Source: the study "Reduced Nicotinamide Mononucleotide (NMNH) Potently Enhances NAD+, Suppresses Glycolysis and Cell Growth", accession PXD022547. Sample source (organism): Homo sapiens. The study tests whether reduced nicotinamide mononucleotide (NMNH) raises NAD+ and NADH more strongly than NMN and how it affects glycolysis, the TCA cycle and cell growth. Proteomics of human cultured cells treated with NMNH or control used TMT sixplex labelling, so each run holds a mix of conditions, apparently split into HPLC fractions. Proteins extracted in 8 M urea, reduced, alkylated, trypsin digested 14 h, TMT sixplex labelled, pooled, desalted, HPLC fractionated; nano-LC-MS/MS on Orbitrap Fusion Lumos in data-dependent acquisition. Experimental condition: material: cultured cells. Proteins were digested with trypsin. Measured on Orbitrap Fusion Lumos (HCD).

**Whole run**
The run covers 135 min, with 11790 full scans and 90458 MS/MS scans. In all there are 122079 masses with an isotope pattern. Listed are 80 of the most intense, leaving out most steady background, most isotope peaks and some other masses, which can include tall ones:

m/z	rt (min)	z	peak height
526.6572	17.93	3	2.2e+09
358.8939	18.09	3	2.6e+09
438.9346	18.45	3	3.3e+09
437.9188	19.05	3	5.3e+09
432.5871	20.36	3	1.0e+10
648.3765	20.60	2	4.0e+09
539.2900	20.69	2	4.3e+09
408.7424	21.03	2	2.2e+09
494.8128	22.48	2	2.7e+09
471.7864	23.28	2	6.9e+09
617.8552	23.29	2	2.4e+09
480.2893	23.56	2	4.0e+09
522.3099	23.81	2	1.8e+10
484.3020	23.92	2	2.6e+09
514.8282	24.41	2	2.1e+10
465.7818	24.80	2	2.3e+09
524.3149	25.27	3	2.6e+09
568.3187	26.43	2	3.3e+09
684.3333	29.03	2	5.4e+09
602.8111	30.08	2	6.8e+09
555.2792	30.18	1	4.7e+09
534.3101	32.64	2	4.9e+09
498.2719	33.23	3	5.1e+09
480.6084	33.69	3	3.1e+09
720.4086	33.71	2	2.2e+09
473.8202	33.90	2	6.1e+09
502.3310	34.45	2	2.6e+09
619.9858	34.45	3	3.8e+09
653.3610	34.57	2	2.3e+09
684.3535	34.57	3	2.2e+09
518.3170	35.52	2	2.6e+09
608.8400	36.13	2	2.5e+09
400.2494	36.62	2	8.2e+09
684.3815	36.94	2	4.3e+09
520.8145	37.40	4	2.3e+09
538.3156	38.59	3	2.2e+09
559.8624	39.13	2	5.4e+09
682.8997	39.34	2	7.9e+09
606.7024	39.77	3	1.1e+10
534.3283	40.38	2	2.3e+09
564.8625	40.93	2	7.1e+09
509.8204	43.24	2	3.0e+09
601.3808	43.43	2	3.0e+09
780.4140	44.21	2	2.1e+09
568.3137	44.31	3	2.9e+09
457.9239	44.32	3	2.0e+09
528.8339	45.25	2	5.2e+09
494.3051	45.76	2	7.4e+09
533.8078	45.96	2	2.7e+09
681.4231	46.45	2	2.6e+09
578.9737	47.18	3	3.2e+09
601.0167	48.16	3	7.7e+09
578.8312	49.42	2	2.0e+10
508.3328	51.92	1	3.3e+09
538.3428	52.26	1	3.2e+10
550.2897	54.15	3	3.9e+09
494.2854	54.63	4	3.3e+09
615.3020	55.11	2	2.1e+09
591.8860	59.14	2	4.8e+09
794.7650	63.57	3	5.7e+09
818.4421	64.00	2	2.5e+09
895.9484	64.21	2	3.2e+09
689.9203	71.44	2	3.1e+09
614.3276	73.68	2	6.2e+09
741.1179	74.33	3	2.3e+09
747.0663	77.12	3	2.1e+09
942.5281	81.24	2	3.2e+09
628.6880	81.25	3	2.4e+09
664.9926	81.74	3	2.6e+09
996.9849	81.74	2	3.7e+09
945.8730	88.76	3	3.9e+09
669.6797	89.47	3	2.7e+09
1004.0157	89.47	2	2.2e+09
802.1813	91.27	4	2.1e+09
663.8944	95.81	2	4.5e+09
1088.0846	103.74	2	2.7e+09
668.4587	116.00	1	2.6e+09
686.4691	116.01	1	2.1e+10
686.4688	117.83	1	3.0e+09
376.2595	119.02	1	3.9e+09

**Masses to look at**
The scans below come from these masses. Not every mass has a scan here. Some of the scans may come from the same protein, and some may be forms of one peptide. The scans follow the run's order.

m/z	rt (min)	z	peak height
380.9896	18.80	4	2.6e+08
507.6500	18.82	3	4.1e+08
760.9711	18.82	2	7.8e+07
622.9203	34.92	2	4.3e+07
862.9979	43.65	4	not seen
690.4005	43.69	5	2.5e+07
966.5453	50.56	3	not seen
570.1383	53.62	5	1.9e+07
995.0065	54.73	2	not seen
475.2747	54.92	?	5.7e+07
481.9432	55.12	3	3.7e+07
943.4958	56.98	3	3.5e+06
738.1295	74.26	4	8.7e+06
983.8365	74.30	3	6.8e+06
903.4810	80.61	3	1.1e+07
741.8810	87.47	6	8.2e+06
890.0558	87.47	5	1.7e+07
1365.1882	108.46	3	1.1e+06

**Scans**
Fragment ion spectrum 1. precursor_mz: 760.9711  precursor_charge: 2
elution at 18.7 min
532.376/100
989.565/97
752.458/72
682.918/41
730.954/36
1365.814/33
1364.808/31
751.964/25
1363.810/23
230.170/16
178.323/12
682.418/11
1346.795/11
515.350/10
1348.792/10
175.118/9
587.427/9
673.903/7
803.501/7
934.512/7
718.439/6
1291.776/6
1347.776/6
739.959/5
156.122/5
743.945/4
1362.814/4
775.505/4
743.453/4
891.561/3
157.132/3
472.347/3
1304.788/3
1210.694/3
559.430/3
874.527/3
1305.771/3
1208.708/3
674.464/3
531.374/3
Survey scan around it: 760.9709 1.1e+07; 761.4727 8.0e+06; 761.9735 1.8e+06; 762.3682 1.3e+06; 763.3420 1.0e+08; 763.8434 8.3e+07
Assignments: 175.118 -> y1, 230.170 -> whole tag, 515.350 -> y2-NH3, 532.376 -> y2, 559.430 -> a1, 587.427 -> b1, 674.464 -> b2, 718.439 -> y4, 751.964 -> prec-H2O 2+, 752.458 -> prec-NH3 2+, 775.505 -> a3, 803.501 -> b3, 934.512 -> y6, 989.565 -> b5
Proposed sequence: [TMT6plex]-K[TMT6plex]SEADK[TMT6plex]R [high]
From: Acetyl-CoA acetyltransferase, cytosolic (ACAT2, Q9BWD1)

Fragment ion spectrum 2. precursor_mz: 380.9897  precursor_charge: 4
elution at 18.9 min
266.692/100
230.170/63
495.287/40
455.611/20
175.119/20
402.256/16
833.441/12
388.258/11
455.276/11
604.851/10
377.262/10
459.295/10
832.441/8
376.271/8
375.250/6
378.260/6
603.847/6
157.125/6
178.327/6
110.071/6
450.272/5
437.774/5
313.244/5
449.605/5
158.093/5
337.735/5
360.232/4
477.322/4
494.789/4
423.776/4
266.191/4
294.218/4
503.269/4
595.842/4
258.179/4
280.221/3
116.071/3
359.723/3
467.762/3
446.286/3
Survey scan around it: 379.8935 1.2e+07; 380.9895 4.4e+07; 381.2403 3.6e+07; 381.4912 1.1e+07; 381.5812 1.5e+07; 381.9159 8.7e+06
Assignments: 158.093 -> y1-NH3, 175.119 -> y1, 230.170 -> whole tag, 258.179 -> y2-NH3 2+, 266.692 -> y2 2+, 294.218 -> b1 2+, 337.735 -> b2 2+, 359.723 -> y4 2+, 402.256 -> b3 2+, 437.774 -> b4 2+, 467.762 -> y6 2+, 495.287 -> b5 2+
Proposed sequence: [TMT6plex]-K[TMT6plex]SEADK[TMT6plex]R [high]
From: Acetyl-CoA acetyltransferase, cytosolic (ACAT2, Q9BWD1)

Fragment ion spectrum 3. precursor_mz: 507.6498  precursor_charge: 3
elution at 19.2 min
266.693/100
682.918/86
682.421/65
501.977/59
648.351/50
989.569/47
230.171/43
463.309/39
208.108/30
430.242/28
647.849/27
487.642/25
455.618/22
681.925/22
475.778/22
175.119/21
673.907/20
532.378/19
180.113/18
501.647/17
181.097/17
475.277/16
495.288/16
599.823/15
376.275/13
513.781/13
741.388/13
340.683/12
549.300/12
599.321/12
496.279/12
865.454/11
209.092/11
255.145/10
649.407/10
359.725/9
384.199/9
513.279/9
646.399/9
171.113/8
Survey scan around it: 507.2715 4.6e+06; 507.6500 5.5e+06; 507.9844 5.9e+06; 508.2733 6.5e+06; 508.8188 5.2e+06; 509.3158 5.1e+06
The same neutral mass as scan 1, at another charge and at about the same time. Shared peaks include that scan's b5, y1 and y2.
Assignments: 175.119 -> y1, 230.171 -> whole tag, 266.693 -> y2 2+, 359.725 -> y4 2+, 495.288 -> b5 2+, 501.647 -> prec-H2O 3+, 501.977 -> prec-NH3 3+, 532.378 -> y2, 989.569 -> b5
Proposed sequence: [TMT6plex]-K[TMT6plex]SEADK[TMT6plex]R [fairly high]
From: Acetyl-CoA acetyltransferase, cytosolic (ACAT2, Q9BWD1)

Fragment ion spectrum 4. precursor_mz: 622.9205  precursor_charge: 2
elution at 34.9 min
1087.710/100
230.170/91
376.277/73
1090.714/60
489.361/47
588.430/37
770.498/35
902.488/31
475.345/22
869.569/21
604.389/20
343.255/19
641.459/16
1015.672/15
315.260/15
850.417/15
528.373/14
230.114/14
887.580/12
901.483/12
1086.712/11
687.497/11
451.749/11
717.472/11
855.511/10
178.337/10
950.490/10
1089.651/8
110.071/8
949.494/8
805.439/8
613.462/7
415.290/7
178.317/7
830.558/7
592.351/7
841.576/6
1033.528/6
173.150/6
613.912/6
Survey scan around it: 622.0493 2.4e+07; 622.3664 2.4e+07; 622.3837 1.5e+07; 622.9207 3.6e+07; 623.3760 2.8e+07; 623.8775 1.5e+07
Assignments: 230.170 -> whole tag, 376.277 -> y1, 415.290 -> b2, 475.345 -> y2, 528.373 -> b3, 604.389 -> y3, 613.462 -> a4, 613.912 -> prec-H2O 2+, 641.459 -> b4, 717.472 -> y4, 770.498 -> b5, 830.558 -> y5, 841.576 -> a6, 869.569 -> b6, 887.580 -> y6
Proposed sequence: K[TMT6plex]GLIEVK[TMT6plex] [low]; [TMT6plex]-KGLIEVK[TMT6plex] [low]
The fragments leave the site open.
From: Acetyl-CoA acetyltransferase, cytosolic (ACAT2, Q9BWD1)

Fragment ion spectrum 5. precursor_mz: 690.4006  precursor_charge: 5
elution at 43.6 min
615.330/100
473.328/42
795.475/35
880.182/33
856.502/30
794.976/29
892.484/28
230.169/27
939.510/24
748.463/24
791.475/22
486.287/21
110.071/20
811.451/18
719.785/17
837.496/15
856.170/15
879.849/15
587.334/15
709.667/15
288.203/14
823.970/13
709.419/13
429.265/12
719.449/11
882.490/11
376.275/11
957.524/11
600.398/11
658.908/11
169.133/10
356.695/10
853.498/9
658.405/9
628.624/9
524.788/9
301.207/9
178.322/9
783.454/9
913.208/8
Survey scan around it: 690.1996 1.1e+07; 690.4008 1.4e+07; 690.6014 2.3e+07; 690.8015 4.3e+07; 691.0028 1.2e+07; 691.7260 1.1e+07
Assignments: 110.071 -> H immonium, 230.169 -> whole tag, 301.207 -> b1, 376.275 -> y1, 429.265 -> b2, 473.328 -> y2, 486.287 -> b3, 587.334 -> a4, 600.398 -> y6 2+, 615.330 -> b4, 719.449 -> y12 3+, 719.785 -> y12 3+ isotope, 748.463 -> y13 3+, 783.454 -> a6, 791.475 -> y14 3+, 794.976 -> y9 2+, 795.475 -> y9 2+ isotope, 811.451 -> b6, 856.170 -> y16 3+, 856.502 -> y16 3+ isotope, 879.849 -> y17 3+, 880.182 -> y17 3+ isotope, 882.490 -> b7, 939.510 -> b8
Proposed sequence: [TMT6plex]-AQGEPVAGHESPK[TMT6plex]IPYEK[TMT6plex]QQLPK[TMT6plex] [high]
From: Protein transport protein Sec31A (SEC31A, O94979)

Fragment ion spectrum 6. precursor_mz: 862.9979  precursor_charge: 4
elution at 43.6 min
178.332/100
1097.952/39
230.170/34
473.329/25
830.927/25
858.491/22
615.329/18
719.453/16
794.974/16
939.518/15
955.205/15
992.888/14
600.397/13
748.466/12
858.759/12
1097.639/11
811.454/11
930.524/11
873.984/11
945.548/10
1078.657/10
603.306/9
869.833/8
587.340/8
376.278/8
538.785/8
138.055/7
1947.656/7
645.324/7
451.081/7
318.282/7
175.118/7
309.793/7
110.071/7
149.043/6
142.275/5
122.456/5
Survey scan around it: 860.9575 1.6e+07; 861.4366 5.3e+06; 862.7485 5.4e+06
Assignments: 110.071 -> H immonium, 230.170 -> whole tag, 376.278 -> y1, 473.329 -> y2, 538.785 -> b9 2+, 600.397 -> y6 2+, 603.306 -> b10 2+, 615.329 -> b4, 719.453 -> y12 3+, 748.466 -> y13 3+, 794.974 -> y9 2+, 811.454 -> b6, 858.491 -> prec-NH3 4+, 873.984 -> b13 2+, 930.524 -> b14 2+, 939.518 -> b8, 1078.657 -> y12 2+
Proposed sequence: [TMT6plex]-AQGEPVAGHESPK[TMT6plex]IPYEK[TMT6plex]QQLPK[TMT6plex] isolated at M+1 [high]
From: Protein transport protein Sec31A (SEC31A, O94979)

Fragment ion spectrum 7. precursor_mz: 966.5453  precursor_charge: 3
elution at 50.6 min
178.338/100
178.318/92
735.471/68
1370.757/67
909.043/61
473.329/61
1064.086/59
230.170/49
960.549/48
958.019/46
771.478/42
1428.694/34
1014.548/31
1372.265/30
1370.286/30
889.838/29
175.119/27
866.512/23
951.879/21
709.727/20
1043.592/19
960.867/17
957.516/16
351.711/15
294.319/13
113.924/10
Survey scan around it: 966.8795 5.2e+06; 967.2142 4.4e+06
Assignments: 175.119 -> y1, 230.170 -> whole tag, 735.471 -> y11 2+, 771.478 -> y7, 866.512 -> y13 2+, 958.019 -> b13 2+, 960.549 -> prec-H2O 3+, 960.867 -> prec-NH3 3+, 1014.548 -> b14 2+, 1064.086 -> b15 2+, 1428.694 -> b11
Proposed sequence: TENAQK[TMT6plex]AGHFDK[TMT6plex]EIVPVLVSTR [fairly high]
From: Acetyl-CoA acetyltransferase, cytosolic (ACAT2, Q9BWD1)

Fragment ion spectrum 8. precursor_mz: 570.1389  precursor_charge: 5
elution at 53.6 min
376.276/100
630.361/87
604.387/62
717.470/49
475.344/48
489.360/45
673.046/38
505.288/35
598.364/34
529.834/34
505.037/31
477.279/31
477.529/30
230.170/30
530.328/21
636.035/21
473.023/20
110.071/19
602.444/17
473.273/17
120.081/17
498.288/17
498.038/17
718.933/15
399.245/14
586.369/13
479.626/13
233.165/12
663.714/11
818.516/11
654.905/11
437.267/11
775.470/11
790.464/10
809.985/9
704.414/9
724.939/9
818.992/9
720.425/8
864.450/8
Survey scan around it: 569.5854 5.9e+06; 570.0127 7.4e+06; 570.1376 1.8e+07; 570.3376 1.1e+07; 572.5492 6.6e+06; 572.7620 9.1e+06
Assignments: 110.071 -> H immonium, 230.170 -> whole tag, 376.276 -> y1, 399.245 -> b6 3+, 475.344 -> y2, 479.626 -> b8 3+, 529.834 -> b5 2+, 598.364 -> b6 2+, 604.387 -> y3, 630.361 -> b12 3+, 654.905 -> b7 2+, 673.046 -> b13 3+, 717.470 -> y4, 718.933 -> b8 2+, 775.470 -> b9 2+, 809.985 -> b10-H2O 2+, 818.992 -> b10 2+
Proposed sequence: [TMT6plex]-QK[TMT6plex]TLEHLQLSHDQLLEVK[TMT6plex] [high]
From: Hexokinase-2 (HK2, P52789)

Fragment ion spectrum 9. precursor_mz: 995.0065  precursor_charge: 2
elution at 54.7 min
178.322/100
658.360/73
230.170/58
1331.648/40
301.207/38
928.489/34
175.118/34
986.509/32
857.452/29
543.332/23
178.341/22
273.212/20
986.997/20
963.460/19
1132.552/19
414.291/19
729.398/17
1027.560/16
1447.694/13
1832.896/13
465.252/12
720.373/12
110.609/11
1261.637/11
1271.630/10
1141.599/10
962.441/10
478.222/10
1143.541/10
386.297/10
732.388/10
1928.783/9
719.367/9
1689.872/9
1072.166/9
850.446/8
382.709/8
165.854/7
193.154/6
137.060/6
Assignments: 175.118 -> y1, 230.170 -> whole tag, 273.212 -> a1, 301.207 -> b1, 386.297 -> a2, 414.291 -> b2, 478.222 -> y4, 543.332 -> b3, 658.360 -> b4, 719.367 -> y6, 729.398 -> b5, 857.452 -> b6, 928.489 -> b7, 962.441 -> y8, 1027.560 -> b8, 1132.552 -> y10, 1141.599 -> b9, 1331.648 -> y12
Proposed sequence: [TMT6plex]-ALEDAQAVNEQLSSER [high]
From: Centrosomal protein of 131 kDa (CEP131, Q9UPN4)

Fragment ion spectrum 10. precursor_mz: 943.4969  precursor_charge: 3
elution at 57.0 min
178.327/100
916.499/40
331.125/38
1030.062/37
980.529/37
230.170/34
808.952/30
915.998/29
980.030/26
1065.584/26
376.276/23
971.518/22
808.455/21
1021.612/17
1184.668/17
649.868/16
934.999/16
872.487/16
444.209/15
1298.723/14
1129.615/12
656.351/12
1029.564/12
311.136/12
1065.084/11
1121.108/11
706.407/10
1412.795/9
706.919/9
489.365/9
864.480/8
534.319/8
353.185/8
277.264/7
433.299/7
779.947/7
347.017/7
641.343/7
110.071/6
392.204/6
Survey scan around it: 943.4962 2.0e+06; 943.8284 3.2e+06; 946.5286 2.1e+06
Assignments: 230.170 -> whole tag, 331.125 -> b3, 376.276 -> y1, 444.209 -> b4, 649.868 -> y6 2+, 706.407 -> y7 2+, 779.947 -> y8 2+, 808.455 -> y9 2+, 808.952 -> y9 2+ isotope, 872.487 -> y10 2+, 915.998 -> y11 2+, 916.499 -> y11 2+ isotope, 971.518 -> y12-NH3 2+, 980.030 -> y12 2+, 980.529 -> y12 2+ isotope, 1029.564 -> y13 2+, 1065.084 -> y14 2+, 1065.584 -> y14 2+ isotope, 1298.723 -> y6
Proposed sequence: SDQLQQAVQSQGFINYC[Carbamidomethyl]QK[TMT6plex]K[TMT6plex] [high]
From: Protein transport protein Sec31A (SEC31A, O94979)

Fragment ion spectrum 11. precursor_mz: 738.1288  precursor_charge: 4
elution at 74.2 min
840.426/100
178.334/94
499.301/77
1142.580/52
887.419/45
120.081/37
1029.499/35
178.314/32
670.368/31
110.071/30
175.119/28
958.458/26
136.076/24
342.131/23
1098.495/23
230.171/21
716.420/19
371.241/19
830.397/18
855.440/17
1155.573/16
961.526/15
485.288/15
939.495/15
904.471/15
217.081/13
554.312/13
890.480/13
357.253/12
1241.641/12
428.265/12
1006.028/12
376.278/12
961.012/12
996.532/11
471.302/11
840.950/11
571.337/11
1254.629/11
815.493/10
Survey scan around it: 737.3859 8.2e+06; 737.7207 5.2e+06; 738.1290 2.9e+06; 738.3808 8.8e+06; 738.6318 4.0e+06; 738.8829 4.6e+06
Assignments: 110.071 -> H immonium, 120.081 -> F immonium, 175.119 -> y1, 217.081 -> internal-SE, 342.131 -> internal-PED, 371.241 -> y3, 428.265 -> b4, 485.288 -> y4, 499.301 -> b5, 670.368 -> y6, 830.397 -> y7, 840.426 -> b8, 887.419 -> y8, 904.471 -> b17 2+, 939.495 -> b9, 958.458 -> y9, 961.012 -> b18 2+, 996.532 -> b19 2+, 1006.028 -> y19 2+, 1029.499 -> y10, 1142.580 -> y11, 1155.573 -> b11, 1241.641 -> y12, 1254.629 -> b12
Proposed sequence: RATVAPEDVSEVIFGHVLAAGC[Carbamidomethyl]GQNPVR [high]
From: Acetyl-CoA acetyltransferase, cytosolic (ACAT2, Q9BWD1)

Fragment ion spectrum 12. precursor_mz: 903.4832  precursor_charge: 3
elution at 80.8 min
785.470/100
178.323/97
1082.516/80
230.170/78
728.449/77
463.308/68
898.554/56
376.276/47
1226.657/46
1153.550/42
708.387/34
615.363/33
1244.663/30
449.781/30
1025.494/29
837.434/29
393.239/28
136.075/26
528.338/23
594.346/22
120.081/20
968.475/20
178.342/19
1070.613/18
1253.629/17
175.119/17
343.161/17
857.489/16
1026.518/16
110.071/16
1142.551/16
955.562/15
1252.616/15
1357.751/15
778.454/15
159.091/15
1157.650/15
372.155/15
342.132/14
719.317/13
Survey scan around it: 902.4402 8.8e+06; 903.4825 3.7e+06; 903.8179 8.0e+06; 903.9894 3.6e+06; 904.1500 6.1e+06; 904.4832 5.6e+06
Assignments: 230.170 -> whole tag, 343.161 -> internal-GIGD, 376.276 -> y1, 463.308 -> y2, 528.338 -> b3, 594.346 -> y3, 615.363 -> b4, 708.387 -> y4, 728.449 -> b5, 785.470 -> b6, 837.434 -> y5, 898.554 -> b7, 955.562 -> b8, 968.475 -> y6, 1025.494 -> y7, 1070.613 -> b9, 1082.516 -> y8, 1153.550 -> y9, 1157.650 -> b10, 1226.657 -> b11-H2O, 1244.663 -> b11, 1252.616 -> y10, 1253.629 -> y10 isotope, 1357.751 -> b12
Proposed sequence: [TMT6plex]-AVQSIGIGDSSIVVAGGMENMSK[TMT6plex] [high]
From: Acetyl-CoA acetyltransferase, cytosolic (ACAT2, Q9BWD1)

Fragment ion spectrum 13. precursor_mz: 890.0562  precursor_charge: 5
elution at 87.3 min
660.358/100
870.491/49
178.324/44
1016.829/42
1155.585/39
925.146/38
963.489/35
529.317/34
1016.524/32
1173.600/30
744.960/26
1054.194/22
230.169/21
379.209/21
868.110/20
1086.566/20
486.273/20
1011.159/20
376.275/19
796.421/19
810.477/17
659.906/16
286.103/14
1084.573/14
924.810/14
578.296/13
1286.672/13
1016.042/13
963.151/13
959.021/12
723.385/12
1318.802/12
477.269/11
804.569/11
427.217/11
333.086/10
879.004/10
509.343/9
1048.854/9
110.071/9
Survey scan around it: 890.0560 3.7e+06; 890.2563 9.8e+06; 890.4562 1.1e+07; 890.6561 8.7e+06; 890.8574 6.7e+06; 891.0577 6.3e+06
Assignments: 110.071 -> H immonium, 230.169 -> whole tag, 333.086 -> internal-C[Carbamidomethyl]DG, 376.275 -> y1, 427.217 -> internal-PLTD, 509.343 -> y5 2+, 529.317 -> b3, 659.906 -> y8 2+, 660.358 -> b4, 723.385 -> y15 3+, 744.960 -> y10 2+, 804.569 -> y3, 810.477 -> y11 2+, 868.110 -> y19 3+, 870.491 -> b6, 879.004 -> y12 2+, 924.810 -> y21 3+, 925.146 -> y21 3+ isotope, 959.021 -> y13 2+, 963.151 -> y22 3+, 963.489 -> y22 3+ isotope, 1016.042 -> y14 2+, 1054.194 -> y24 3+, 1084.573 -> y15 2+, 1086.566 -> b8, 1155.585 -> b9-H2O, 1173.600 -> b9, 1286.672 -> b10, 1318.802 -> y8
Proposed sequence: [TMT6plex]-IGEMPLTDSILC[Carbamidomethyl]DGLTDAFHNC[Carbamidomethyl]HMGITAENVAK[TMT6plex]K[TMT6plex] [high]
From: Acetyl-CoA acetyltransferase, cytosolic (ACAT2, Q9BWD1)

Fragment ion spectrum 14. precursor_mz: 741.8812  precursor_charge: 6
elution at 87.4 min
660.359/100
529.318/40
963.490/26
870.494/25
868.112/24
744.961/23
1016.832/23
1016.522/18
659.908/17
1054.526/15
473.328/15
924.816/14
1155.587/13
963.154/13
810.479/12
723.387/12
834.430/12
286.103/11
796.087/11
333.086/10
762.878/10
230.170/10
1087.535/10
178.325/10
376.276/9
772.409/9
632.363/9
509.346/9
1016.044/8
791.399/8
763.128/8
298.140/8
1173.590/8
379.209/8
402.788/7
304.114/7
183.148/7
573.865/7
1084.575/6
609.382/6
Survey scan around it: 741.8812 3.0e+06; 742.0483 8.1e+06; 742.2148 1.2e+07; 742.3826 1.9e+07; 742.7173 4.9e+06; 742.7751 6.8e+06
Same neutral mass as scan 13, at another charge and at about the same time. Shared peaks include that scan's y10 2+, y11 2+, y14 2+, y15 2+, y15 3+, y19 3+, y21 3+ and y22 3+.
Assignments: 230.170 -> whole tag, 286.103 -> internal-TDS-H2O, 304.114 -> internal-TDS, 333.086 -> internal-C[Carbamidomethyl]DG, 376.276 -> y1, 402.788 -> y3 2+, 509.346 -> y5 2+, 529.318 -> b3, 573.865 -> y6 2+, 609.382 -> y7 2+, 632.363 -> a4, 659.908 -> y8 2+, 660.359 -> b4, 723.387 -> y15 3+, 744.961 -> y10 2+, 772.409 -> y16 3+, 796.087 -> y17 3+, 810.479 -> y11 2+, 834.430 -> y18 3+, 868.112 -> y19 3+, 870.494 -> b6, 924.816 -> y21 3+, 963.154 -> y22 3+, 963.490 -> y22 3+ isotope, 1016.044 -> y14 2+, 1084.575 -> y15 2+, 1155.587 -> b9-H2O, 1173.590 -> b9
Proposed sequence: [TMT6plex]-IGEMPLTDSILC[Carbamidomethyl]DGLTDAFHNC[Carbamidomethyl]HMGITAENVAK[TMT6plex]K[TMT6plex] [high]
From: Acetyl-CoA acetyltransferase, cytosolic (ACAT2, Q9BWD1)

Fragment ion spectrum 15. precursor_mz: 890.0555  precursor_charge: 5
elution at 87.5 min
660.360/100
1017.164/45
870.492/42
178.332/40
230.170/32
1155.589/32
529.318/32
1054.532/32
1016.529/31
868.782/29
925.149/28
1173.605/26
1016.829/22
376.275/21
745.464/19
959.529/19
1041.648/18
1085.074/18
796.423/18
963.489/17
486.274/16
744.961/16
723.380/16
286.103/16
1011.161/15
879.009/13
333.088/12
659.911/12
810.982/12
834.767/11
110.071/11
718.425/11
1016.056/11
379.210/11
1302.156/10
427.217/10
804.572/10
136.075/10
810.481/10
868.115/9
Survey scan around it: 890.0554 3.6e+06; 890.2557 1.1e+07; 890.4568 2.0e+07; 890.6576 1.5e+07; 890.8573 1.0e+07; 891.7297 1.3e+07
Same neutral mass as scan 14, at another charge and at about the same time. Recurring here: that scan's b9, y1, y8 2+, y10 2+, y11 2+, y14 2+, y15 3+ and y19 3+.
Assignments: 110.071 -> H immonium, 230.170 -> whole tag, 333.088 -> internal-C[Carbamidomethyl]DG, 376.275 -> y1, 427.217 -> internal-PLTD, 529.318 -> b3, 659.911 -> y8 2+, 660.360 -> b4, 723.380 -> y15 3+, 744.961 -> y10 2+, 745.464 -> y10 2+ isotope, 804.572 -> y3, 810.481 -> y11 2+, 810.982 -> y11 2+ isotope, 868.115 -> y19 3+, 870.492 -> b6, 879.009 -> y12 2+, 1016.056 -> y14 2+, 1155.589 -> b9-H2O, 1173.605 -> b9
Proposed sequence: [TMT6plex]-IGEMPLTDSILC[Carbamidomethyl]DGLTDAFHNC[Carbamidomethyl]HMGITAENVAK[TMT6plex]K[TMT6plex] [fairly high]
From: Acetyl-CoA acetyltransferase, cytosolic (ACAT2, Q9BWD1)

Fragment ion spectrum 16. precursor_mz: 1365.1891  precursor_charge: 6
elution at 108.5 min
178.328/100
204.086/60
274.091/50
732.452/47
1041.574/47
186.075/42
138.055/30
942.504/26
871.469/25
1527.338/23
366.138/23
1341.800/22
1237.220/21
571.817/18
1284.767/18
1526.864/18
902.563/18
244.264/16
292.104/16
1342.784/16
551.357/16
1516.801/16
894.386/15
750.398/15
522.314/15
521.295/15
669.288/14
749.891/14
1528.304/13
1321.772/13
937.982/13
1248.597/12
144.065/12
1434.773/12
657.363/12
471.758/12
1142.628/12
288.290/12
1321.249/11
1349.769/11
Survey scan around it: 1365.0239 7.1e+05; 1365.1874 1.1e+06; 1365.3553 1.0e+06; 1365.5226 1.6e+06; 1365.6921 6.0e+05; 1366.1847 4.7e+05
Assignments: -
Proposed sequence: unidentified

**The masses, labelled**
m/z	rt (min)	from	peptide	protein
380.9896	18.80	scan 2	[TMT6plex]-K[TMT6plex]SEADK[TMT6plex]R	ACAT2
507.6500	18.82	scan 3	[TMT6plex]-K[TMT6plex]SEADK[TMT6plex]R	ACAT2
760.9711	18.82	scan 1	[TMT6plex]-K[TMT6plex]SEADK[TMT6plex]R	ACAT2
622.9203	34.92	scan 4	K[TMT6plex]GLIEVK[TMT6plex] (site uncertain)	ACAT2
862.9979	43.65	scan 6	[TMT6plex]-AQGEPVAGHESPK[TMT6plex]IPYEK[TMT6plex]QQLPK[TMT6plex] isolated at M+1	SEC31A
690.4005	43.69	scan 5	[TMT6plex]-AQGEPVAGHESPK[TMT6plex]IPYEK[TMT6plex]QQLPK[TMT6plex]	SEC31A
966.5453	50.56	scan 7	TENAQK[TMT6plex]AGHFDK[TMT6plex]EIVPVLVSTR	ACAT2
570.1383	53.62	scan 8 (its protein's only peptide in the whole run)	[TMT6plex]-QK[TMT6plex]TLEHLQLSHDQLLEVK[TMT6plex]	HK2 (rests on one peptide)
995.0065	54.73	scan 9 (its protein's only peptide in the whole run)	[TMT6plex]-ALEDAQAVNEQLSSER	CEP131 (rests on one peptide)
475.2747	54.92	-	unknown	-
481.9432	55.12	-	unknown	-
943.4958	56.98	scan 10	SDQLQQAVQSQGFINYC[Carbamidomethyl]QK[TMT6plex]K[TMT6plex]	SEC31A
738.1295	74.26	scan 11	RATVAPEDVSEVIFGHVLAAGC[Carbamidomethyl]GQNPVR	ACAT2
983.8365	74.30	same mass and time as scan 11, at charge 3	RATVAPEDVSEVIFGHVLAAGC[Carbamidomethyl]GQNPVR	ACAT2
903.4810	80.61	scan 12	[TMT6plex]-AVQSIGIGDSSIVVAGGMENMSK[TMT6plex]	ACAT2
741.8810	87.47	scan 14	[TMT6plex]-IGEMPLTDSILC[Carbamidomethyl]DGLTDAFHNC[Carbamidomethyl]HMGITAENVAK[TMT6plex]K[TMT6plex]	ACAT2
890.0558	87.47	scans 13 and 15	[TMT6plex]-IGEMPLTDSILC[Carbamidomethyl]DGLTDAFHNC[Carbamidomethyl]HMGITAENVAK[TMT6plex]K[TMT6plex]	ACAT2
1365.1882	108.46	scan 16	unknown	-

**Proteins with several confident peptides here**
- Scans 1, 2, 3, 4, 7, 11, 12, 13, 14 and 15: 6 peptides of Acetyl-CoA acetyltransferase, cytosolic (ACAT2, Q9BWD1). These scans cover residues 44-71, 102-124, 137-170, 189-217 and 266-272 of its 397 residues.
- Scans 5, 6 and 10: 2 peptides of Protein transport protein Sec31A (SEC31A, O94979). These scans cover residues 442-461 and 789-811 of its 1220 residues.